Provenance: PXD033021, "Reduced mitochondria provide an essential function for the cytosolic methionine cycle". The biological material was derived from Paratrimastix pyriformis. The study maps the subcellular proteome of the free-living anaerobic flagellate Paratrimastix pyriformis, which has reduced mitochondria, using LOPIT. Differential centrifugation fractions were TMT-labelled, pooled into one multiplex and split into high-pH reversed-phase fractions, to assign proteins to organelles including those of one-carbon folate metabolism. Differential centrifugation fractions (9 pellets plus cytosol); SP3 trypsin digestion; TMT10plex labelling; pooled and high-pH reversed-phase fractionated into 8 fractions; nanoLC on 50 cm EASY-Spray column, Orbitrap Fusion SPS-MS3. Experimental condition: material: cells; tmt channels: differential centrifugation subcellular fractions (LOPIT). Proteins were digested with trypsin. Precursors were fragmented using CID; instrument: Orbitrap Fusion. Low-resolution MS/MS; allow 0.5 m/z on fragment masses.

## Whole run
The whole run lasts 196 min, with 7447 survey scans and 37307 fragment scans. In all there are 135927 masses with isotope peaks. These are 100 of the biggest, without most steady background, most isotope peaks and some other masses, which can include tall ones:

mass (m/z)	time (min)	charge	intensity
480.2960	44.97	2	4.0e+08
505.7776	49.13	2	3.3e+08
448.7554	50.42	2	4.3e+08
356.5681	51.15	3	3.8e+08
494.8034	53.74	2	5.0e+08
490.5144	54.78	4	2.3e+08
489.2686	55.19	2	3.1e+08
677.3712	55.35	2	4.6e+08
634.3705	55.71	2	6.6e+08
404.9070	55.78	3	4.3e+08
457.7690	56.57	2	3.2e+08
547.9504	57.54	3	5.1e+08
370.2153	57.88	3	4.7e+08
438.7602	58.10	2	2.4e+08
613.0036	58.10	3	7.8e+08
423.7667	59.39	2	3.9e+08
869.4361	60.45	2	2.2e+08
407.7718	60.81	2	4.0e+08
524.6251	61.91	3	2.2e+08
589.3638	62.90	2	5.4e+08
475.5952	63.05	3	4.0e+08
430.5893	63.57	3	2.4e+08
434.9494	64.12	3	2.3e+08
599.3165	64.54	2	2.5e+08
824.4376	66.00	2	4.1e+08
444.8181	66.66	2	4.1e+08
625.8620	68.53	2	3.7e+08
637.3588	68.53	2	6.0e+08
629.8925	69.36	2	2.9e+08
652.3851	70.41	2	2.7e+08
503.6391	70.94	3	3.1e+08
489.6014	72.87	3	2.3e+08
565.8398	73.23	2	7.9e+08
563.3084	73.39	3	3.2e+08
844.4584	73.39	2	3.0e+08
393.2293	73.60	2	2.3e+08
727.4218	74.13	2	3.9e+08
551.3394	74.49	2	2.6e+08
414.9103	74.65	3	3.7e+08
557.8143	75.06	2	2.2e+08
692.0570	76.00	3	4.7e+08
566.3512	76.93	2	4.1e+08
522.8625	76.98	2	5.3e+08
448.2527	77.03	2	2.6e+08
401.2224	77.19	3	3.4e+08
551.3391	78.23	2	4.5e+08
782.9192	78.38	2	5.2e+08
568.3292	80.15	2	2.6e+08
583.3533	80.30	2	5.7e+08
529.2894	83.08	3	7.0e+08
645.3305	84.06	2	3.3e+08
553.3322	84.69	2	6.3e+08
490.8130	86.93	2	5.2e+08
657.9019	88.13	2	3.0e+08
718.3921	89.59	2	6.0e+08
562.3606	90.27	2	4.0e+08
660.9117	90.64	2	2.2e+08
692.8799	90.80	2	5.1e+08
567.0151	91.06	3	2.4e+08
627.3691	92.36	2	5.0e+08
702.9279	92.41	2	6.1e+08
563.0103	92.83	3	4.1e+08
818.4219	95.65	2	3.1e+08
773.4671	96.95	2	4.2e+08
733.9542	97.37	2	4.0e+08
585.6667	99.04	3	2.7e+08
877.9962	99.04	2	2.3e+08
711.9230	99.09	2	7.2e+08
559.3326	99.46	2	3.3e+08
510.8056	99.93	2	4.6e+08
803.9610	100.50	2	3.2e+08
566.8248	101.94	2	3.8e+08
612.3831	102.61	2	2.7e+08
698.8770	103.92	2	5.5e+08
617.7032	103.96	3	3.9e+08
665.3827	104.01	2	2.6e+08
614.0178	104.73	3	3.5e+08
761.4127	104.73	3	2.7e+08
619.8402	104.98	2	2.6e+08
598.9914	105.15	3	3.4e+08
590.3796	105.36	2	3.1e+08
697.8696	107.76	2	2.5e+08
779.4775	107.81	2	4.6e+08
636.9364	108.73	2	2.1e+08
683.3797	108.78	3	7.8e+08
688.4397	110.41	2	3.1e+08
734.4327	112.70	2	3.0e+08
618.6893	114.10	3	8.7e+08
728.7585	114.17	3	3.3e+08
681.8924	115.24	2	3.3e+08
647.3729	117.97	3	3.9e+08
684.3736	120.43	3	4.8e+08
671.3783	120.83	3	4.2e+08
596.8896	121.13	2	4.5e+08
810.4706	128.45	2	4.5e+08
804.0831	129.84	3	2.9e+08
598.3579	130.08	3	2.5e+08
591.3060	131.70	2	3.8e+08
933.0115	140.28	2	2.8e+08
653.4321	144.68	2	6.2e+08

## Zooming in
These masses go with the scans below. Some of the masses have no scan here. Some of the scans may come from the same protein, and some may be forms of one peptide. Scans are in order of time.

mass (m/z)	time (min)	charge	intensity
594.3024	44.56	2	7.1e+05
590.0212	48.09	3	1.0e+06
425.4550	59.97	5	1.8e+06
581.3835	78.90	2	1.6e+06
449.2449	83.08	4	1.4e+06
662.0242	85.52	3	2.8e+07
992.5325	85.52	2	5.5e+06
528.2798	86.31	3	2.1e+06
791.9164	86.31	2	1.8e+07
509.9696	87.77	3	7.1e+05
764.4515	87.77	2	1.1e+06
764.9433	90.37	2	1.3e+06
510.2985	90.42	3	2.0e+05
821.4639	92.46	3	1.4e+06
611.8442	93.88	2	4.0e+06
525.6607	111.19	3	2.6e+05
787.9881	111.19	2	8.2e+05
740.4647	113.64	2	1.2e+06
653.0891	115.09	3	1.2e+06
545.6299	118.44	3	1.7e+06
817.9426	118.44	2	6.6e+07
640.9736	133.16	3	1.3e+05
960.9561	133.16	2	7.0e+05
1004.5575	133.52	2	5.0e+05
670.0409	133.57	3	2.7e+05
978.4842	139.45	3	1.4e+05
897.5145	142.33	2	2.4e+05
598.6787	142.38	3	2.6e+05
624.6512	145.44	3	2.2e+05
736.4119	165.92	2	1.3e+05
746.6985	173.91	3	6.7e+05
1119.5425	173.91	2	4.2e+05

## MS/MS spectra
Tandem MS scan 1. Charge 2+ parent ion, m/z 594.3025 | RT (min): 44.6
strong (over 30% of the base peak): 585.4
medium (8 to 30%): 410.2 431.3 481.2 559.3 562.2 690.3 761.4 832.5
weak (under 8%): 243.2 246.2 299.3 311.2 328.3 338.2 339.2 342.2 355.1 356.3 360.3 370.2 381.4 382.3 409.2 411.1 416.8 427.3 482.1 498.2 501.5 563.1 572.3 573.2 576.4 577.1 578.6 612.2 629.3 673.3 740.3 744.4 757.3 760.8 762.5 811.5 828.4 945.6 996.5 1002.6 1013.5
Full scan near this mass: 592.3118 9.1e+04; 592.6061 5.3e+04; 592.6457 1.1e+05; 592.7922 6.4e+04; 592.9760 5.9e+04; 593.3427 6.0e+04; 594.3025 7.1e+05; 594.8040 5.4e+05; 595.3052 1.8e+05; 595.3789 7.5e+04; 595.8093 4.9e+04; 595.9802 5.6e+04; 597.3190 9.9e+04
Annotated peaks:
- y(3)+ +NAR, 360.3
- y(4)+ +A, 431.3
- y(5)+ +Q, 559.3
- y(6)+ +M, 690.3
- y(7)+ +A, 761.4
- y(8)+ +A, 832.5
- b(3)+ +QGG, 243.2
- b(4)+ +L, 356.3
- b(5)+ +A, 427.3
- b(6)+ +A, 498.2
- b(7)+ +M, 629.3
- b(4)-NH3+, 339.2
- b(5)-NH3+, 410.2
- b(6)-NH3+, 481.2
- b(7)-NH3+, 612.2
- b(9)-NH3+, 811.5
- precursor-H2O++, 585.4
- b(5)-NH3+ 13C, 411.1
- b(6)-NH3+ 13C, 482.1
- y(7)+ 13C, 762.5
Putative IDs: {"QGGLAAMQANAR": "near certain, 99%"}
Source protein: Phosphoserine aminotransferase (PAPYR_1542, A0ABQ8URU9)

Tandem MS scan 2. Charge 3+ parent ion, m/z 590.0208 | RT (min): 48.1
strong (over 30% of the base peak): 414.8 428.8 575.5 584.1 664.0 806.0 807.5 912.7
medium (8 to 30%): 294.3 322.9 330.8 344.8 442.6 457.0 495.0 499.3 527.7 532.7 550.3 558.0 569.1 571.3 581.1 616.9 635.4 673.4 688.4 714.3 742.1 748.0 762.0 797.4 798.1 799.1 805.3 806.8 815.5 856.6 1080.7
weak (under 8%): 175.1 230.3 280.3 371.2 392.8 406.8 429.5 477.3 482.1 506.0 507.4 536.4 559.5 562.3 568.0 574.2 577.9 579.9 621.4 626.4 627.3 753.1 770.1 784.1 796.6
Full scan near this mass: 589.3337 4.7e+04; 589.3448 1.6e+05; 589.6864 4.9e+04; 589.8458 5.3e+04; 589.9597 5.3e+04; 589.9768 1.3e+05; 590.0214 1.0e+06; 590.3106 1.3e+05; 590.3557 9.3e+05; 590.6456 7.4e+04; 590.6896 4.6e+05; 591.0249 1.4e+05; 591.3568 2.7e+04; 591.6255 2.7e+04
Annotated peaks:
- y(1)+ +R, 175.1
- y(5)+, 499.3
- y(7)+ +SQ, 714.3
- y(8)+ +T, 815.5
- y(9)+ +P, 912.7
- y(9)++, 457.0
- y(11)+ +PA, 1080.7
- b(1)++ +[TMT6plex]-K[TMT6plex], 294.3
- b(2)+ +T, 688.4
- b(2)++, 344.8
- b(4)+ +PA, 856.6
- b(4)++, 428.8
- b(5)++ +P, 477.3
- b(6)++ +T, 527.7
- b(7)++ +S, 571.3
- b(8)++ +Q, 635.4
- b(9)++ +G, 664.0
- b(11)++ +PV, 762.0
- b(8)-H2O++, 626.4
- b(11)-H2O++, 753.1
- a(1)+, 559.5
- b(12)++ or y(8)-H2O+, 797.4
- precursor-H2O+++, 584.1
Putative IDs: {"[TMT6plex]-K[TMT6plex]TPAPTSQGPVAR": "near certain, 99%"}
Source protein: Uncharacterized protein (PAPYR_10869, A0ABQ8U4Z2)

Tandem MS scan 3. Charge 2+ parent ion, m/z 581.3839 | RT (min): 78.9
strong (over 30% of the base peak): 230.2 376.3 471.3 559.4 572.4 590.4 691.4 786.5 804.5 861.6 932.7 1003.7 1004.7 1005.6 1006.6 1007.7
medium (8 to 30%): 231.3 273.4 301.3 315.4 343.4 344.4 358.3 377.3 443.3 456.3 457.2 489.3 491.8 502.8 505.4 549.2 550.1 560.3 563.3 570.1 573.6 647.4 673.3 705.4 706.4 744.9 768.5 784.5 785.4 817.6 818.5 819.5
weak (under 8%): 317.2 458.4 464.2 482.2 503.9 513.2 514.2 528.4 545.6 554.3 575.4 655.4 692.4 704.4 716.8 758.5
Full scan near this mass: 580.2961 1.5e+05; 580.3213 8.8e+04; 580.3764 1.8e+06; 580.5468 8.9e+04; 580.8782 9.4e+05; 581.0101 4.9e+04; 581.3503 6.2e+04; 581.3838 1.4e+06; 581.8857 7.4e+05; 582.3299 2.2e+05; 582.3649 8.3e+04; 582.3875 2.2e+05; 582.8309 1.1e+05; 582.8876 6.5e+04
Annotated peaks:
- y(1)+ +K[TMT6plex], 376.3
- y(2)+ +L, 489.3
- y(3)+ +T, 590.4
- y(4)+ +T, 691.4
- y(5)+ +L, 804.5
- y(6)+ +G, 861.6
- b(1)+ +[TMT6plex]-A, 301.3
- b(3)+ +GL, 471.3
- b(5)+ +TT, 673.3
- b(6)+ +L, 786.5
- b(4)-H2O+, 554.3
- b(5)-H2O+, 655.4
- b(6)-H2O+, 768.5
- a(1)+, 273.4
- a(3)+, 443.3
- a(6)+, 758.5
- b(2)+ or y(1)-H2O+, 358.3
- y(1)+ 13C, 377.3
- y(4)+ 13C, 692.4
Putative IDs: {"[TMT6plex]-AGLTTLK[TMT6plex]": "near certain, 99%"}
Source protein: Phosphoserine aminotransferase (PAPYR_1542, A0ABQ8URU9)

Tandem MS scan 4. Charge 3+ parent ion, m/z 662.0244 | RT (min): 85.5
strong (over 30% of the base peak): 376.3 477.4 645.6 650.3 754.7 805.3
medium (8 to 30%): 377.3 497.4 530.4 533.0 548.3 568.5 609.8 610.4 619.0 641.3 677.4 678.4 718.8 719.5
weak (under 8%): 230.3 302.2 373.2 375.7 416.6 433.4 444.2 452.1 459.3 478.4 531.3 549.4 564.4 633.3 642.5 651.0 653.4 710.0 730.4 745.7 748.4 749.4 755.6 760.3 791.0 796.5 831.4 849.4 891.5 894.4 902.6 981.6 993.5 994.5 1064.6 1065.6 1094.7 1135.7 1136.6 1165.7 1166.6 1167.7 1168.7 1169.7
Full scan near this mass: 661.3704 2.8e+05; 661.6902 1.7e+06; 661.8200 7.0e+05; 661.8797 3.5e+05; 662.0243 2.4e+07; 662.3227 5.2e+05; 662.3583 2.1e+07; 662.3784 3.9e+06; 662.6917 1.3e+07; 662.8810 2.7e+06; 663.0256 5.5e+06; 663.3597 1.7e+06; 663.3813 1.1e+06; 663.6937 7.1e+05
Annotated peaks:
- y(1)+ +K[TMT6plex], 376.3
- y(2)+ +T, 477.4
- y(3)+ +A, 548.3
- y(4)+ +E, 677.4
- y(5)+ +A, 748.4
- y(6)+ +T, 849.4
- b(5)+, 894.4
- b(6)+ +V, 993.5
- b(6)++, 497.4
- b(7)+ +A, 1064.6
- b(7)++, 533.0
- b(8)+ +A, 1135.7
- b(8)++, 568.5
- b(9)++ +T, 619.0
- b(11)++ +AE, 718.8
- b(12)++ +A, 754.7
- b(13)++ +T, 805.3
- y(2)-H2O+, 459.3
- y(3)-H2O+, 530.4
- y(5)-H2O+, 730.4
- b(9)-H2O++, 609.8
- b(10)-H2O++, 645.6
- a(3)+, 653.4
- y(1)+ 13C, 377.3
- y(2)+ 13C, 478.4
- y(3)+ 13C, 549.4
- y(4)+ 13C, 678.4
- y(5)+ 13C, 749.4
- b(6)+ 13C, 994.5
- b(7)+ 13C, 1065.6
- b(8)+ 13C, 1136.6
Putative IDs: {"[TMT6plex]-YC[Carbamidomethyl]QVNVAATAEATK[TMT6plex]": "near certain, 99%"}
Source protein: Phosphoserine aminotransferase (PAPYR_1542, A0ABQ8URU9)

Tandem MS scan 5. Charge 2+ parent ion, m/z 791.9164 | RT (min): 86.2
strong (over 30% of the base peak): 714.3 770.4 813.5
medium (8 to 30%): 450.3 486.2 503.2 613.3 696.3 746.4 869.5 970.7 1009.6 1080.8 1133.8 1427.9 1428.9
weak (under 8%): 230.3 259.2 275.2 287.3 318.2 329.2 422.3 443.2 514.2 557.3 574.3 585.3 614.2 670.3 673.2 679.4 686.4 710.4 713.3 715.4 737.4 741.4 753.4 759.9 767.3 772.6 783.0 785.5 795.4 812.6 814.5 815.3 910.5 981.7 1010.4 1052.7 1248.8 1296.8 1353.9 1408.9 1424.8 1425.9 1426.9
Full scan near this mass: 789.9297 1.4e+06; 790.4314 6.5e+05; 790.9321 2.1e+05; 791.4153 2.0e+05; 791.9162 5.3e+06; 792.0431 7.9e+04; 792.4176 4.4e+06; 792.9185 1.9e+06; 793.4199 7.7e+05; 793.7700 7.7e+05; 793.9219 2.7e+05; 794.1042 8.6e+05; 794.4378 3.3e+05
Annotated peaks:
- y(4)+, 503.2
- y(5)+ +A, 574.3
- y(7)+ +PV, 770.4
- y(8)+ +V, 869.5
- y(9)+ +T, 970.7
- b(1)+ +[TMT6plex]-G, 287.3
- b(2)+ +Y, 450.3
- b(3)+ +Y, 613.3
- b(4)+ +T, 714.3
- b(5)+ +V, 813.5
- b(6)+ +P, 910.5
- b(7)+ +V, 1009.6
- b(8)+ +A, 1080.8
- b(11)+ +PAC[Carbamidomethyl], 1408.9
- y(4)-NH3+, 486.2
- y(5)-NH3+, 557.3
- y(7)-NH3+, 753.4
- b(4)-H2O+, 696.3
- b(5)-H2O+, 795.4
- a(1)+, 259.2
- a(2)+, 422.3
- a(3)+, 585.3
- a(4)+, 686.4
- a(5)+, 785.5
- precursor-H2O++, 783.0
- b(3)+ 13C, 614.2
- b(4)+ 13C, 715.4
- b(5)+ 13C, 814.5
- b(7)+ 13C, 1010.4
Putative IDs: {"[TMT6plex]-GYYTVPVAPAC[Carbamidomethyl]R": "near certain, 99%"}
Source protein: Phosphoserine aminotransferase (PAPYR_1542, A0ABQ8URU9)

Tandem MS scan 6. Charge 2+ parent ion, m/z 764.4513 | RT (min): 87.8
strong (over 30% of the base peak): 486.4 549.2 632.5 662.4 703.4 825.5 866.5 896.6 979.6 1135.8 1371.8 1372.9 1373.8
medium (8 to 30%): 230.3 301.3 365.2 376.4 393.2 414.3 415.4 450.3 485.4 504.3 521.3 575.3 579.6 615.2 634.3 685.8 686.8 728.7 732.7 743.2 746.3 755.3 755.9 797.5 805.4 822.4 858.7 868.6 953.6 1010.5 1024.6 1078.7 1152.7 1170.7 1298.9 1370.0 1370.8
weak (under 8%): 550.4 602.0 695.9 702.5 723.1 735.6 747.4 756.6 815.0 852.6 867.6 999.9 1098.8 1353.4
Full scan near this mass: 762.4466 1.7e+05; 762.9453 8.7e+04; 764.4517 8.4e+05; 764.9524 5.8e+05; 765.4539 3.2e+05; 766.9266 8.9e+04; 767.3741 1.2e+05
Annotated peaks:
- y(1)+ +K[TMT6plex], 376.4
- y(2)+ +Q, 504.3
- y(3)+ +A, 575.3
- y(4)+ +G, 632.5
- y(5)+ +A, 703.4
- y(6)+ +Y, 866.5
- y(7)+ +I, 979.6
- y(8)+ +V, 1078.7
- y(9)+ +G, 1135.8
- b(1)+ +[TMT6plex]-Y, 393.2
- b(2)+ +G, 450.3
- b(3)+ +V, 549.2
- b(4)+ +I, 662.4
- b(5)+ +Y, 825.5
- b(6)+ +A, 896.6
- b(7)+ +G, 953.6
- b(8)+ +A, 1024.6
- b(9)+ +Q, 1152.7
- a(1)+, 365.2
- a(3)+, 521.3
- a(5)+, 797.5
- a(6)+, 868.6
- precursor-H2O++, 755.3
- b(3)+ 13C, 550.4
- y(6)+ 13C, 867.6
Putative IDs: {"[TMT6plex]-YGVIYAGAQK[TMT6plex]": "near certain, 99%"}
Source protein: Phosphoserine aminotransferase (PAPYR_1542, A0ABQ8URU9)

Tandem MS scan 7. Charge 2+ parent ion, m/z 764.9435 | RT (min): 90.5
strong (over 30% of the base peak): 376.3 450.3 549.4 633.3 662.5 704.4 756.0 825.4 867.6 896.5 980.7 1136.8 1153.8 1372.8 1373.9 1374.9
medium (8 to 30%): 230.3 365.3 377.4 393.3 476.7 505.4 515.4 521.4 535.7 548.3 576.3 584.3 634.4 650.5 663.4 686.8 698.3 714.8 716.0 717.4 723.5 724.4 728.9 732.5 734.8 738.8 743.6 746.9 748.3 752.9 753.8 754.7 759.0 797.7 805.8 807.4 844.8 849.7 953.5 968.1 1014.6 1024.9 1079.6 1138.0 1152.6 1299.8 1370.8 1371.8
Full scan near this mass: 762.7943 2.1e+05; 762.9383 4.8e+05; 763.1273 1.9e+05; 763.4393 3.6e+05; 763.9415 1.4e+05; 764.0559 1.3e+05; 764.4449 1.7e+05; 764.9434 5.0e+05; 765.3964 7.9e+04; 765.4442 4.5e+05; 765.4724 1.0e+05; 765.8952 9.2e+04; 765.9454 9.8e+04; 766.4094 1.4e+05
Against scan 6, this peptide measures about 0.98 Da heavier. Shared peaks include that scan's b(1)+, b(2)+, b(3)+, b(4)+, b(5)+, b(6)+, b(7)+ and y(1)+.
Annotated peaks:
- y(1)+ +K[TMT6plex], 376.3
- y(2)+ +Q[Deamidated], 505.4
- y(3)+ +A, 576.3
- y(4)+ +G, 633.3
- y(5)+ +A, 704.4
- y(6)+ +Y, 867.6
- y(7)+ +I, 980.7
- y(8)+ +V, 1079.6
- y(9)+ +G, 1136.8
- b(1)+ +[TMT6plex]-Y, 393.3
- b(2)+ +G, 450.3
- b(3)+ +V, 549.4
- b(4)+ +I, 662.5
- b(5)+ +Y, 825.4
- b(6)+ +A, 896.5
- b(7)+ +G, 953.5
- b(9)+ +AQ[Deamidated], 1153.8
- a(1)+, 365.3
- a(3)+, 521.4
- precursor-H2O++, 756.0
- y(1)+ 13C, 377.4
- b(4)+ 13C, 663.4
Putative IDs: {"[TMT6plex]-YGVIYAGAQ[Deamidated]K[TMT6plex]": "near certain, 99%"}
Source protein: Phosphoserine aminotransferase (PAPYR_1542, A0ABQ8URU9)

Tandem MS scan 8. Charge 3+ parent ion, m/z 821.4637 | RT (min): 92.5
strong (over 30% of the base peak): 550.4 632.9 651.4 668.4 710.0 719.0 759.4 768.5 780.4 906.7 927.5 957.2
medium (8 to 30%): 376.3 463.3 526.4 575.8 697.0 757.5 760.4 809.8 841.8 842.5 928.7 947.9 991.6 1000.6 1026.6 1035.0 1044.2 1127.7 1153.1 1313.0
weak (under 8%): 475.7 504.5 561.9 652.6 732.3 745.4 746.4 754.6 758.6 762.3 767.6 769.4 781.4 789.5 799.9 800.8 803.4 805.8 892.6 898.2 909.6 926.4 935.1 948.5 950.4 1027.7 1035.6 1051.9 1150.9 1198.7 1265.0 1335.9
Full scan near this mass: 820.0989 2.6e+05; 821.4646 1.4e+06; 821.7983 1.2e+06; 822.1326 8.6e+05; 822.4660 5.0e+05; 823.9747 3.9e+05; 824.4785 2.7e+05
Annotated peaks:
- y(1)+ +K[TMT6plex], 376.3
- y(2)+ +S, 463.3
- y(3)+ +S, 550.4
- y(4)+ +T, 651.4
- y(5)+ +E, 780.4
- y(6)+ +F, 927.5
- y(7)+ +V, 1026.6
- y(8)+ +T, 1127.7
- y(9)+ +A, 1198.7
- b(5)++, 526.4
- b(6)++ +V, 575.8
- b(7)++ +N, 632.9
- b(8)+ +A, 1335.9
- b(8)++, 668.4
- b(9)++ +T, 719.0
- b(10)++ +V, 768.5
- b(11)++ +F, 841.8
- b(12)++ +E, 906.7
- b(13)++ +T, 957.2
- b(14)++ +S, 1000.6
- b(15)++ +S, 1044.2
- y(6)-H2O+, 909.6
- b(9)-H2O++, 710.0
- b(10)-H2O++, 759.4
- b(14)-H2O++, 991.6
- y(4)+ 13C, 652.6
- y(5)+ 13C, 781.4
- y(6)+ 13C, 928.7
- y(7)+ 13C, 1027.7
Putative IDs: {"[TMT6plex]-K[TMT6plex]YAETVNATVFETSSK[TMT6plex]": "near certain, 99%"}
Source protein: Ras-related protein Rab-24 (PAPYR_10493, A0ABQ8U8H4)

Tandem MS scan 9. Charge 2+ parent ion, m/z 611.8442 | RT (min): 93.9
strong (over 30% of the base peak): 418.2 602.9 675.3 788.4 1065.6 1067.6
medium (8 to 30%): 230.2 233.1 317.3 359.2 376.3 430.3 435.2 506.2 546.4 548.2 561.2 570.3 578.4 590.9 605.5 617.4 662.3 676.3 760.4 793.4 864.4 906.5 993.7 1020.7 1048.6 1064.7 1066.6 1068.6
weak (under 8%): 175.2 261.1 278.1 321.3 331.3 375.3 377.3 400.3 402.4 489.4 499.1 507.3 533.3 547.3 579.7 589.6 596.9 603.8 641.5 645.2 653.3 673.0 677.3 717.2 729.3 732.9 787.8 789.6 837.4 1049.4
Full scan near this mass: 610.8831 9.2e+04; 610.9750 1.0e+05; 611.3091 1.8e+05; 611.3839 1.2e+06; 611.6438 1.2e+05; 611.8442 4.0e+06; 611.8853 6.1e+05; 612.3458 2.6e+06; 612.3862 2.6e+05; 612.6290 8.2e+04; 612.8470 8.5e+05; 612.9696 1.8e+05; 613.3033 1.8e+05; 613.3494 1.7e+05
Annotated peaks:
- y(1)+ +R, 175.2
- y(3)+ +PY, 435.2
- y(4)+ +I, 548.2
- y(5)+ +N, 662.3
- y(6)+ +M, 793.4
- y(7)+ +L, 906.5
- b(1)+ +[TMT6plex]-S, 317.3
- b(2)+ +L, 430.3
- b(3)+ +M, 561.2
- b(4)+ +N, 675.3
- b(5)+ +I, 788.4
- b(7)+ +PY, 1048.6
- y(2)-NH3+, 321.3
- y(3)-NH3+, 418.2
- a(2)+, 402.4
- a(3)+, 533.3
- precursor-H2O++, 602.9
- b(4)+ 13C, 676.3
- b(5)+ 13C, 789.6
Putative IDs: {"[TMT6plex]-SLMNIPYR": "near certain, 99%"}
Source protein: Phosphoserine aminotransferase (PAPYR_1542, A0ABQ8URU9)

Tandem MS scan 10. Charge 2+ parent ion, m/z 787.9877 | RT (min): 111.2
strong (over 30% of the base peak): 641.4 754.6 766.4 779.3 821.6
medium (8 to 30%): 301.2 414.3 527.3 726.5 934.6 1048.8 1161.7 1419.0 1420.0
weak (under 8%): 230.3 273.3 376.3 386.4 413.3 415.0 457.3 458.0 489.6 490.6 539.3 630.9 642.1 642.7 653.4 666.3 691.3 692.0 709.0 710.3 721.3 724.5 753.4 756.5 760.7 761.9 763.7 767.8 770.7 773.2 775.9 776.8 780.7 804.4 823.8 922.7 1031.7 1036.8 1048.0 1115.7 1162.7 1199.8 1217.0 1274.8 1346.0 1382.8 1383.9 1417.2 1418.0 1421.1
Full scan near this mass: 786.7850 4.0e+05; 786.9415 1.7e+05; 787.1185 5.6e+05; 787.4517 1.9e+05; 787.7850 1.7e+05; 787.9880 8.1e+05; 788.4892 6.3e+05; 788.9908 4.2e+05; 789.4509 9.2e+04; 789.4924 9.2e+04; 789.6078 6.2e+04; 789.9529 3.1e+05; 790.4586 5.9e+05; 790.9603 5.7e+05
Annotated peaks:
- y(1)+ +K[TMT6plex], 376.3
- y(2)+ +Y, 539.3
- y(3)+ +N, 653.4
- y(4)+ +A, 724.5
- y(5)+ +P, 821.6
- y(6)+ +L, 934.6
- y(7)+ +N, 1048.8
- y(8)+ +L, 1161.7
- y(9)+ +L, 1274.8
- b(1)+ +[TMT6plex]-A, 301.2
- b(2)+ +L, 414.3
- b(3)+ +L, 527.3
- b(4)+ +N, 641.4
- b(5)+ +L, 754.6
- b(7)+ +PA, 922.7
- b(8)+ +N, 1036.8
- b(9)+ +Y, 1199.8
- y(5)-NH3+, 804.4
- y(7)-NH3+, 1031.7
- a(1)+, 273.3
- a(2)+, 386.4
- a(5)+, 726.5
- precursor-H2O++, 779.3
- y(8)+ 13C, 1162.7
Putative IDs: {"[TMT6plex]-ALLNLPANYK[TMT6plex]": "near certain, 99%"}
Source protein: Phosphoserine aminotransferase (PAPYR_1542, A0ABQ8URU9)

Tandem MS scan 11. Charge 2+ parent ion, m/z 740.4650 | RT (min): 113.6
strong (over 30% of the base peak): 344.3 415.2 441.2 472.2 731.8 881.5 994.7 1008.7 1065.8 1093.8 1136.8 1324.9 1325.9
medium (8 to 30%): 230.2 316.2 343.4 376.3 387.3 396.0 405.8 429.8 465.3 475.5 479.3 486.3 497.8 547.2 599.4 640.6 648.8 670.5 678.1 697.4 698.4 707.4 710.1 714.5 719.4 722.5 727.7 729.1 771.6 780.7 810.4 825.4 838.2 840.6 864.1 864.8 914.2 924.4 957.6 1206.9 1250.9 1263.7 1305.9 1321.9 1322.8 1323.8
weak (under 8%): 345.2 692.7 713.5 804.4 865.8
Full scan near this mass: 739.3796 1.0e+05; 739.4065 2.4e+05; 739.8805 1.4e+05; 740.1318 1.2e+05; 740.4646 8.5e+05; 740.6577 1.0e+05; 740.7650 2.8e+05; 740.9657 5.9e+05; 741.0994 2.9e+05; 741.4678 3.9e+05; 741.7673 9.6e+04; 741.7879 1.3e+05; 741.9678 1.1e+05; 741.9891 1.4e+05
Annotated peaks:
- y(4)+, 486.3
- y(5)+ +I, 599.4
- y(6)+ +A, 670.5
- y(8)+ +GL, 840.6
- y(10)+ +PA, 1008.7
- y(11)+ +G, 1065.8
- y(12)+ +A, 1136.8
- b(1)+ +[TMT6plex]-N, 344.3
- b(2)+ +A, 415.2
- b(3)+ +G, 472.2
- b(5)+ +PA, 640.6
- b(6)+ +G, 697.4
- b(7)+ +L, 810.4
- b(8)+ +A, 881.5
- b(9)+ +I, 994.7
- b(10)+ +V, 1093.8
- b(11)+ +I, 1206.9
- b(12)+ +V, 1305.9
- a(1)+, 316.2
- y(3)+ or a(2)+, 387.3
- precursor-H2O++, 731.8
- b(6)+ 13C, 698.4
Putative IDs: {"[TMT6plex]-NAGPAGLAIVIVR": "near certain, 99%"}
Source protein: Phosphoserine aminotransferase (PAPYR_1542, A0ABQ8URU9)

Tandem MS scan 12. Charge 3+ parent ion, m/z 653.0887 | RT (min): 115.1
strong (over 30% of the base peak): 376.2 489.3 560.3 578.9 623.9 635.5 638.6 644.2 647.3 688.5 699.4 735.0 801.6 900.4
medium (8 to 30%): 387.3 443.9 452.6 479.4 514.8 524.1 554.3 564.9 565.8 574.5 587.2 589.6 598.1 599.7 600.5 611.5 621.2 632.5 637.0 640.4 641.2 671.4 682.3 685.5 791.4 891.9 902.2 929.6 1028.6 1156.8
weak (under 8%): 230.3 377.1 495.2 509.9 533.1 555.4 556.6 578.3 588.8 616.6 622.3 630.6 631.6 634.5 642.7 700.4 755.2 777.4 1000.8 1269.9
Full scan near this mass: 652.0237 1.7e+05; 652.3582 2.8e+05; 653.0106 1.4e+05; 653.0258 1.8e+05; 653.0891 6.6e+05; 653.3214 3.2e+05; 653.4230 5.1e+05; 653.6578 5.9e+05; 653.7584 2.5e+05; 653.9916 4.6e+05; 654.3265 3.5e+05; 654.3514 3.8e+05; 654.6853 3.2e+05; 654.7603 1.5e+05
Annotated peaks:
- y(1)+ +K[TMT6plex], 376.2
- y(2)+ +L, 489.3
- y(3)+ +A, 560.3
- y(4)+ +Q, 688.5
- y(5)+ +L, 801.6
- y(6)+ +Q, 929.6
- y(7)+ +A, 1000.8
- b(1)+ +[TMT6plex]-K[TMT6plex], 587.2
- b(2)++ +W, 387.3
- b(3)++ +L, 443.9
- b(4)++ +A, 479.4
- b(5)+ +A, 1028.6
- b(5)++, 514.8
- b(6)+ +Q, 1156.8
- b(6)++, 578.9
- b(7)+ +L, 1269.9
- b(7)++, 635.5
- b(8)++ +Q, 699.4
- b(9)++ +A, 735.0
- b(10)++ +L, 791.4
- y(4)-NH3+, 671.4
- precursor-H2O+++, 647.3
- y(1)+ 13C, 377.1
Putative IDs: {"[TMT6plex]-K[TMT6plex]WLAAQLQALK[TMT6plex]": "near certain, 99%"}
Source protein: Uncharacterized protein (PAPYR_10869, A0ABQ8U4Z2)

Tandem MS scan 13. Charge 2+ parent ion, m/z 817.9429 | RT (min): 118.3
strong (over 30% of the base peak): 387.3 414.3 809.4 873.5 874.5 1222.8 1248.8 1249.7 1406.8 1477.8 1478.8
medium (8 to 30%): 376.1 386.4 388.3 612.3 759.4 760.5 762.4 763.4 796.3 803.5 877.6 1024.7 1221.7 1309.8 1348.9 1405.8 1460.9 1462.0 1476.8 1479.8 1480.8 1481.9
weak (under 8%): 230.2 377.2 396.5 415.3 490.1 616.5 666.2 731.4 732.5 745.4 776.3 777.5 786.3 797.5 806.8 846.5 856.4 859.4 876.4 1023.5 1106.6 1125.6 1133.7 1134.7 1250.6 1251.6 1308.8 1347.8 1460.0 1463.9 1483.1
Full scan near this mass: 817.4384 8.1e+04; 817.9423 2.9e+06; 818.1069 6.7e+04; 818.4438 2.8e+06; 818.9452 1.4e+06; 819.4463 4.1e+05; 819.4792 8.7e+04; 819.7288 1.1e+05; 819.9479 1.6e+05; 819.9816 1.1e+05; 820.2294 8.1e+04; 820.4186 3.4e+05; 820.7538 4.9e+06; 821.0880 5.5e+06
Annotated peaks:
- y(3)+ +VLR, 387.3
- y(6)+ +PYD, 762.4
- y(7)+ +N, 876.4
- y(8)+ +F, 1023.5
- y(10)+ +PT, 1221.7
- y(11)+ +S, 1308.8
- b(2)+ +[TMT6plex]-PS, 414.3
- b(4)+ +PT, 612.3
- b(5)+ +F, 759.4
- b(6)+ +N, 873.5
- b(8)+ +PY, 1133.7
- b(9)+ +D, 1248.8
- b(10)+ +V, 1347.8
- b(11)+ +L, 1460.9
- y(6)-NH3+, 745.4
- y(7)-NH3+, 859.4
- y(9)-H2O+, 1106.6
- b(6)-NH3+, 856.4
- a(2)+, 386.4
- a(5)+, 731.4
- y(3)+ 13C, 388.3
- b(2)+ 13C, 415.3
Putative IDs: {"[TMT6plex]-PSPTFNPYDVLR": "near certain, 99%"}
Source protein: Uncharacterized protein (PAPYR_10869, A0ABQ8U4Z2)

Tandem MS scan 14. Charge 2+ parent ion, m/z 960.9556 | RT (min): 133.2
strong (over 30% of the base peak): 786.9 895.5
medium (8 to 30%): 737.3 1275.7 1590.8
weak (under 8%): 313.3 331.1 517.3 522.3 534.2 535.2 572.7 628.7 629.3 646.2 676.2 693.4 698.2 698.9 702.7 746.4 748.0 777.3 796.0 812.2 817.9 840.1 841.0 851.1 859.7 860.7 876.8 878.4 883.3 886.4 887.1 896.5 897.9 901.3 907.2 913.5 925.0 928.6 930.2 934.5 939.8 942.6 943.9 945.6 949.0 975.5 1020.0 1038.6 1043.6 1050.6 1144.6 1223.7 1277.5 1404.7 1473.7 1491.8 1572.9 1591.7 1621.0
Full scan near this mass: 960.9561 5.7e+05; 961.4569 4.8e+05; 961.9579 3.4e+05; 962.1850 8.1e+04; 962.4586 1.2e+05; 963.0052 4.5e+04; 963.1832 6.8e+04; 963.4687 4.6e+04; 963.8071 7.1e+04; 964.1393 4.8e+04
Annotated peaks:
- y(3)+ +QAL, 331.1
- y(6)+ +ESV, 646.2
- y(8)+ +TM, 878.4
- y(9)+ +C[Carbamidomethyl], 1038.6
- b(4)+, 698.2
- b(5)+ +N, 812.2
- b(6)+ +A, 883.3
- b(7)+ +C[Carbamidomethyl], 1043.6
- b(8)+ +T, 1144.6
- b(9)+ +M, 1275.7
- b(10)+ +E, 1404.7
- b(11)+ +S, 1491.8
- b(12)+ +V, 1590.8
- y(3)-H2O+, 313.3
- b(11)-H2O+, 1473.7
- b(12)+ 13C, 1591.7
Putative IDs: {"[TMT6plex]-ASFYNAC[Carbamidomethyl]TMESVQAL": "near certain, 99%"}
Source protein: Phosphoserine aminotransferase (PAPYR_1542, A0ABQ8URU9)

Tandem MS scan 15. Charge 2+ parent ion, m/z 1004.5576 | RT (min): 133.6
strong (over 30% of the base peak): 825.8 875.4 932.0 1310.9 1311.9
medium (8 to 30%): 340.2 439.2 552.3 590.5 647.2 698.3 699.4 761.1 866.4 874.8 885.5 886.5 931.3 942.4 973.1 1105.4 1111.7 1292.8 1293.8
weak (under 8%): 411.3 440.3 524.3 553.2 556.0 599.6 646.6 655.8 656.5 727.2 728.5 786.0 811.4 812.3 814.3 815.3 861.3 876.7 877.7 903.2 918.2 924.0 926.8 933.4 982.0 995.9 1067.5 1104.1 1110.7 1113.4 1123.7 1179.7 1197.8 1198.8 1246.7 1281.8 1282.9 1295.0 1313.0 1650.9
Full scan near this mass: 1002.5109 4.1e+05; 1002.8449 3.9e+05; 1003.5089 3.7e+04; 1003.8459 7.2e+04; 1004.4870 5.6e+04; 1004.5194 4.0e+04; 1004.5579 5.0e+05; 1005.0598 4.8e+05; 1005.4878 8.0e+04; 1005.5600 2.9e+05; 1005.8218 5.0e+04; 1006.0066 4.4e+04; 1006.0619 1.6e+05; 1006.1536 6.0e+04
Annotated peaks:
- y(6)+, 698.3
- y(7)+ +L, 811.4
- y(11)+, 1123.7
- y(13)+ +SA, 1281.8
- b(5)+, 814.3
- b(6)+ +A, 885.5
- b(7)+ +G, 942.4
- b(9)+ +PA, 1110.7
- b(11)+ +SL, 1310.9
- b(13)++ +PL, 761.1
- b(14)++ +E, 825.8
- b(15)++ +V, 875.4
- b(10)-H2O+, 1179.7
- b(10)-H2O++, 590.5
- b(11)-H2O+, 1292.8
- b(11)-NH3+, 1293.8
- a(3)+, 552.3
Putative IDs: {"[TMT6plex]-VHNFSAGPASLPLEVLQ": "near certain, 99%"}
Source protein: Phosphoserine aminotransferase (PAPYR_1542, A0ABQ8URU9)

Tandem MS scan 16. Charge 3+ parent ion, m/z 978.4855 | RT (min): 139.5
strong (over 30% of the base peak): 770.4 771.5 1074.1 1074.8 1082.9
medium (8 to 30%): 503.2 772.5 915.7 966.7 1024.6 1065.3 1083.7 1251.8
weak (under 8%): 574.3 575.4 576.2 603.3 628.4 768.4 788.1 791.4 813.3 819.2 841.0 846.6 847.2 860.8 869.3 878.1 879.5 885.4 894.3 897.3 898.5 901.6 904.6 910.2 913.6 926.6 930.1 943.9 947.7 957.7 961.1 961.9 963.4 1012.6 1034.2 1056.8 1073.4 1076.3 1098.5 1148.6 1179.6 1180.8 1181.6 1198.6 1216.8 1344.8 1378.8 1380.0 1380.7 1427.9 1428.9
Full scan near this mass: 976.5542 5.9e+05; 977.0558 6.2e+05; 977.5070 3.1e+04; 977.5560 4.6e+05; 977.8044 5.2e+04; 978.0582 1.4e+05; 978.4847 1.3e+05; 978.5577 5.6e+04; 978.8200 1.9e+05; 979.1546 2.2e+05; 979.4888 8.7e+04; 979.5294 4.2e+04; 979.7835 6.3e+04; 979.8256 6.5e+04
Relative to scan 5, the neutral mass is about 1350.62 Da heavier. The peaks in common include that scan's y(4)+, y(5)+ and y(7)+.
Annotated peaks:
- y(4)+, 503.2
- y(5)+ +A, 574.3
- y(7)+ +PV, 770.4
- y(16)++, 878.1
- b(4)+, 628.4
- b(8)+, 1179.6
- b(10)+ +AQ, 1378.8
- b(17)++, 1082.9
- y(7)+ 13C, 771.5
Putative IDs: {"[TMT6plex]-ATLLYDC[Carbamidomethyl]IAQSN[Deamidated]GYYTVPVAPAC[Carbamidomethyl]R": "likely, 75%", "[TMT6plex]-ATLLYDC[Carbamidomethyl]IAQ[Deamidated]SNGYYTVPVAPAC[Carbamidomethyl]R": "long shot, 5%", "another sequence or form": "long shot, 20%"}
The peaks do not settle the modification site.
Source protein: Phosphoserine aminotransferase (PAPYR_1542, A0ABQ8URU9), if the peptide is right

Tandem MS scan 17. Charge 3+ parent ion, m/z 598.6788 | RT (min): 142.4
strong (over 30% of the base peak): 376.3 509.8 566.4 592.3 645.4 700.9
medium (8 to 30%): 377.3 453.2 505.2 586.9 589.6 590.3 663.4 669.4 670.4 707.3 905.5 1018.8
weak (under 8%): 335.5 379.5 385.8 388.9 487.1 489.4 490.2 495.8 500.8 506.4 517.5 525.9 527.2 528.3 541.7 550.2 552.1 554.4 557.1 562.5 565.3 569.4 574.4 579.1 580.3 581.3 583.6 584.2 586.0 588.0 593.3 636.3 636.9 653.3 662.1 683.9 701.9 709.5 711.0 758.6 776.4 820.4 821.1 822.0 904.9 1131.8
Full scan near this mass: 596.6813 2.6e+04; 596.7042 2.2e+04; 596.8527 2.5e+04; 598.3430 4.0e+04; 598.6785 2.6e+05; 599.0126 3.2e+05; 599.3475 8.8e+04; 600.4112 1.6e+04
Annotated peaks:
- y(1)+ +K[TMT6plex], 376.3
- y(2)+ +E, 505.2
- y(3)+ +S, 592.3
- y(4)+ +A, 663.4
- y(10)++, 709.5
- b(5)+, 905.5
- b(5)++, 453.2
- b(7)+ +LL, 1131.8
- b(7)++, 566.4
- b(9)++ +AS, 645.4
- y(3)-H2O+, 574.4
- b(6)++ or y(7)++, 509.8
- y(7)+ or b(6)+, 1018.8
- y(2)+ 13C, 506.4
- y(3)+ 13C, 593.3
Putative IDs: {"[TMT6plex]-FWVNELLASEK[TMT6plex]": "near certain, 99%"}
Source protein: Ras-related protein Rab-24 (PAPYR_10493, A0ABQ8U8H4)

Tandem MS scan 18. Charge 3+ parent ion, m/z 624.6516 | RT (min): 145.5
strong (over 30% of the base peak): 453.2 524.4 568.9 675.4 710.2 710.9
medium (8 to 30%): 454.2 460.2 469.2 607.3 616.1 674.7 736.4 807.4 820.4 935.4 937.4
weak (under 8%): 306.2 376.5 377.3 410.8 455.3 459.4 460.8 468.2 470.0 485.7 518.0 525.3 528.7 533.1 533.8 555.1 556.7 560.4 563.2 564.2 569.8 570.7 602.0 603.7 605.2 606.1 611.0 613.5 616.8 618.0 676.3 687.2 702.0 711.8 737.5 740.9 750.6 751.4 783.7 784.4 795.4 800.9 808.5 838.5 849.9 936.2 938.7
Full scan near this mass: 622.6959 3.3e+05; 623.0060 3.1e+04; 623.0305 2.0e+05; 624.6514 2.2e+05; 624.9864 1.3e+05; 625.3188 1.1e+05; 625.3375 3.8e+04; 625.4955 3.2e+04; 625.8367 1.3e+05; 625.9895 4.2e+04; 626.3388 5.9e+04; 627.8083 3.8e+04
Annotated peaks:
- y(2)+ +MR, 306.2
- y(3)+ +F, 453.2
- y(6)+ +LVA, 736.4
- y(7)+ +A, 807.4
- y(8)+ +Q, 935.4
- y(8)++, 468.2
- b(6)+, 937.4
- b(6)++, 469.2
- b(8)++ +QA, 568.9
- b(10)++ +LV, 674.7
- b(11)++ +A, 710.2
- y(4)+ or b(7)-H2O++, 524.4
- y(3)+ 13C, 454.2
- y(6)+ 13C, 737.5
- y(7)+ 13C, 808.5
Putative IDs: {"[TMT6plex]-C[Carbamidomethyl]TMESVQALVAFMR": "near certain, 99%"}
Source protein: Phosphoserine aminotransferase (PAPYR_1542, A0ABQ8URU9)

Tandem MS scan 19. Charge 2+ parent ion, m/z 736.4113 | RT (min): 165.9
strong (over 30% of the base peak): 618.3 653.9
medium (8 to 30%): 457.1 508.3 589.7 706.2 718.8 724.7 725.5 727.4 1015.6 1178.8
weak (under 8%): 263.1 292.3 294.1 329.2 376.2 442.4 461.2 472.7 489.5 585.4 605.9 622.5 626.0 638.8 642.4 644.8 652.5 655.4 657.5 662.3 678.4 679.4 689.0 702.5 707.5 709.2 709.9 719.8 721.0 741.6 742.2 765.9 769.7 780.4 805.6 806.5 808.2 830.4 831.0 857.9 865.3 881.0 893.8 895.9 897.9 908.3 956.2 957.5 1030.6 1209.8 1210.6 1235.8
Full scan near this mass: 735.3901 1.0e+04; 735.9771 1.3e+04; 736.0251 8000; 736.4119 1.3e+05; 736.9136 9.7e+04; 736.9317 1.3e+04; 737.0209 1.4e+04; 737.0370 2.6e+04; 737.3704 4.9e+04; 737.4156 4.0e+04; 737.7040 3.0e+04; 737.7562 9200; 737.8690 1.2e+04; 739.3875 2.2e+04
Annotated peaks:
- y(4)+, 457.1
- y(6)+ +GA, 585.4
- y(7)+ +G, 642.4
- y(10)+ +FLQ, 1030.6
- b(1)+ +[TMT6plex]-V, 329.2
- b(2)+ +L, 442.4
- b(4)+ +FL, 702.5
- b(8)+, 1015.6
- b(9)+ +Y, 1178.8
- b(10)+ +G, 1235.8
- precursor-H2O++, 727.4
Putative IDs: {"[TMT6plex]-VLFLQGGAYGAF": "near certain, 99%"}
Source protein: Phosphoserine aminotransferase (PAPYR_1542, A0ABQ8URU9)

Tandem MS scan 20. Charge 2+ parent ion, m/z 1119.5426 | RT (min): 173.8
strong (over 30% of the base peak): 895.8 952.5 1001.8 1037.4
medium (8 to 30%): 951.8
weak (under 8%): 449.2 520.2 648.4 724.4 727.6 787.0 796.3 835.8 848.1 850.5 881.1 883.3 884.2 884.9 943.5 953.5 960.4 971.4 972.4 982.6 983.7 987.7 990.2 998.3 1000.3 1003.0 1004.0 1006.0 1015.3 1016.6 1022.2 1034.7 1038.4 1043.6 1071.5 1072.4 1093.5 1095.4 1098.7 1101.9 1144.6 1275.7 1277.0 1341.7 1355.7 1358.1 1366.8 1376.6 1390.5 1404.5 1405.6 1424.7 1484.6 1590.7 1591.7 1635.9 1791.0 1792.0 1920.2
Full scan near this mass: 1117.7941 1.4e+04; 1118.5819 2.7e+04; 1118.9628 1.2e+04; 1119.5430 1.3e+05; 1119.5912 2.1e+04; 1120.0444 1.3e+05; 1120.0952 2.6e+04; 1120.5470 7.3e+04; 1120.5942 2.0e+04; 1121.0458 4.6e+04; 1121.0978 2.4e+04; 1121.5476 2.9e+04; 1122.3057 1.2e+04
Compared with scan 14, the neutral mass is about 317.17 Da heavier. The peaks in common include that scan's b(7)+, b(8)+, b(9)+ and b(12)+. Moved by the same mass: that scan's y(3)+ to 648.4 (y(6)+ here), y(9)+ to 1355.7 (y(12)+ here).
Annotated peaks:
- y(4)+, 449.2
- y(5)+ +A, 520.2
- y(6)+ +Q, 648.4
- y(12)+, 1355.7
- b(7)+, 1043.6
- b(8)+ +T, 1144.6
- b(9)+ +M, 1275.7
- b(12)+ +ESV, 1590.7
Putative IDs: {"[TMT6plex]-ASFYNAC[Carbamidomethyl]TMESVQALVAF": "very likely, 90%"}
Source protein: Phosphoserine aminotransferase (PAPYR_1542, A0ABQ8URU9)

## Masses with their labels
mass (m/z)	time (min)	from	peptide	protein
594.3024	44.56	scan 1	QGGLAAMQANAR	Phosphoserine aminotransferase (A0ABQ8URU9)
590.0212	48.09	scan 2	[TMT6plex]-K[TMT6plex]TPAPTSQGPVAR	Uncharacterized protein (A0ABQ8U4Z2)
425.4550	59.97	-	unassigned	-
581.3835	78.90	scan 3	[TMT6plex]-AGLTTLK[TMT6plex]	Phosphoserine aminotransferase (A0ABQ8URU9)
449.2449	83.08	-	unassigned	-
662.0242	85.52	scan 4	[TMT6plex]-YC[Carbamidomethyl]QVNVAATAEATK[TMT6plex]	Phosphoserine aminotransferase (A0ABQ8URU9)
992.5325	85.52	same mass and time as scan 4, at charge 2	[TMT6plex]-YC[Carbamidomethyl]QVNVAATAEATK[TMT6plex]	Phosphoserine aminotransferase (A0ABQ8URU9)
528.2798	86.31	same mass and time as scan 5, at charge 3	[TMT6plex]-GYYTVPVAPAC[Carbamidomethyl]R	Phosphoserine aminotransferase (A0ABQ8URU9)
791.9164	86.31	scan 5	[TMT6plex]-GYYTVPVAPAC[Carbamidomethyl]R	Phosphoserine aminotransferase (A0ABQ8URU9)
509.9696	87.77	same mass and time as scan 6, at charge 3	[TMT6plex]-YGVIYAGAQK[TMT6plex]	Phosphoserine aminotransferase (A0ABQ8URU9)
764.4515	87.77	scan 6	[TMT6plex]-YGVIYAGAQK[TMT6plex]	Phosphoserine aminotransferase (A0ABQ8URU9)
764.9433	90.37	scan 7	[TMT6plex]-YGVIYAGAQ[Deamidated]K[TMT6plex]	Phosphoserine aminotransferase (A0ABQ8URU9)
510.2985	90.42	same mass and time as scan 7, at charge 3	[TMT6plex]-YGVIYAGAQ[Deamidated]K[TMT6plex]	Phosphoserine aminotransferase (A0ABQ8URU9)
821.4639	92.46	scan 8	[TMT6plex]-K[TMT6plex]YAETVNATVFETSSK[TMT6plex]	Ras-related protein Rab-24 (A0ABQ8U8H4)
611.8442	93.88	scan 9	[TMT6plex]-SLMNIPYR	Phosphoserine aminotransferase (A0ABQ8URU9)
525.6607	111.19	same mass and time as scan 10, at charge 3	[TMT6plex]-ALLNLPANYK[TMT6plex]	Phosphoserine aminotransferase (A0ABQ8URU9)
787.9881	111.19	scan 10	[TMT6plex]-ALLNLPANYK[TMT6plex]	Phosphoserine aminotransferase (A0ABQ8URU9)
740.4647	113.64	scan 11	[TMT6plex]-NAGPAGLAIVIVR	Phosphoserine aminotransferase (A0ABQ8URU9)
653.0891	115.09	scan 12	[TMT6plex]-K[TMT6plex]WLAAQLQALK[TMT6plex]	Uncharacterized protein (A0ABQ8U4Z2)
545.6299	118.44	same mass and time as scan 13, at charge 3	[TMT6plex]-PSPTFNPYDVLR	Uncharacterized protein (A0ABQ8U4Z2)
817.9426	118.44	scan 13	[TMT6plex]-PSPTFNPYDVLR	Uncharacterized protein (A0ABQ8U4Z2)
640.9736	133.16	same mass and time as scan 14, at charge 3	[TMT6plex]-ASFYNAC[Carbamidomethyl]TMESVQAL	Phosphoserine aminotransferase (A0ABQ8URU9)
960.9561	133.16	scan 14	[TMT6plex]-ASFYNAC[Carbamidomethyl]TMESVQAL	Phosphoserine aminotransferase (A0ABQ8URU9)
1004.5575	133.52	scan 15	[TMT6plex]-VHNFSAGPASLPLEVLQ	Phosphoserine aminotransferase (A0ABQ8URU9)
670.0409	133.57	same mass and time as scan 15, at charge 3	[TMT6plex]-VHNFSAGPASLPLEVLQ	Phosphoserine aminotransferase (A0ABQ8URU9)
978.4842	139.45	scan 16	[TMT6plex]-ATLLYDC[Carbamidomethyl]IAQSN[Deamidated]GYYTVPVAPAC[Carbamidomethyl]R (uncertain)	Phosphoserine aminotransferase (A0ABQ8URU9), if the peptide is right
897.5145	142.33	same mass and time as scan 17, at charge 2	[TMT6plex]-FWVNELLASEK[TMT6plex]	Ras-related protein Rab-24 (A0ABQ8U8H4)
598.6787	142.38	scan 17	[TMT6plex]-FWVNELLASEK[TMT6plex]	Ras-related protein Rab-24 (A0ABQ8U8H4)
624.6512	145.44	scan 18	[TMT6plex]-C[Carbamidomethyl]TMESVQALVAFMR	Phosphoserine aminotransferase (A0ABQ8URU9)
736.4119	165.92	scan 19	[TMT6plex]-VLFLQGGAYGAF	Phosphoserine aminotransferase (A0ABQ8URU9)
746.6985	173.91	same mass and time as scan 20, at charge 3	[TMT6plex]-ASFYNAC[Carbamidomethyl]TMESVQALVAF	Phosphoserine aminotransferase (A0ABQ8URU9)
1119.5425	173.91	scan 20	[TMT6plex]-ASFYNAC[Carbamidomethyl]TMESVQALVAF	Phosphoserine aminotransferase (A0ABQ8URU9)

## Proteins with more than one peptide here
- Scans 1, 3, 4, 5, 6, 7, 9, 10, 11, 14, 15, 18, 19 and 20: 13 peptides of Phosphoserine aminotransferase (PAPYR_1542, A0ABQ8URU9). These scans cover residues 8-24, 63-84, 118-131, 195-217, 265-276, 291-310, 329-335 and 345-364 of its 387 residues. Scan 16 may belong here too.
- Scans 2, 12 and 13: 3 peptides of Uncharacterized protein (PAPYR_10869, A0ABQ8U4Z2). These scans cover residues 5-16, 27-39 and 121-131 of its 210 residues.
- Scans 8 and 17: 2 peptides of Ras-related protein Rab-24 (PAPYR_10493, A0ABQ8U8H4). These scans cover residues 137-147 and 177-192 of its 238 residues.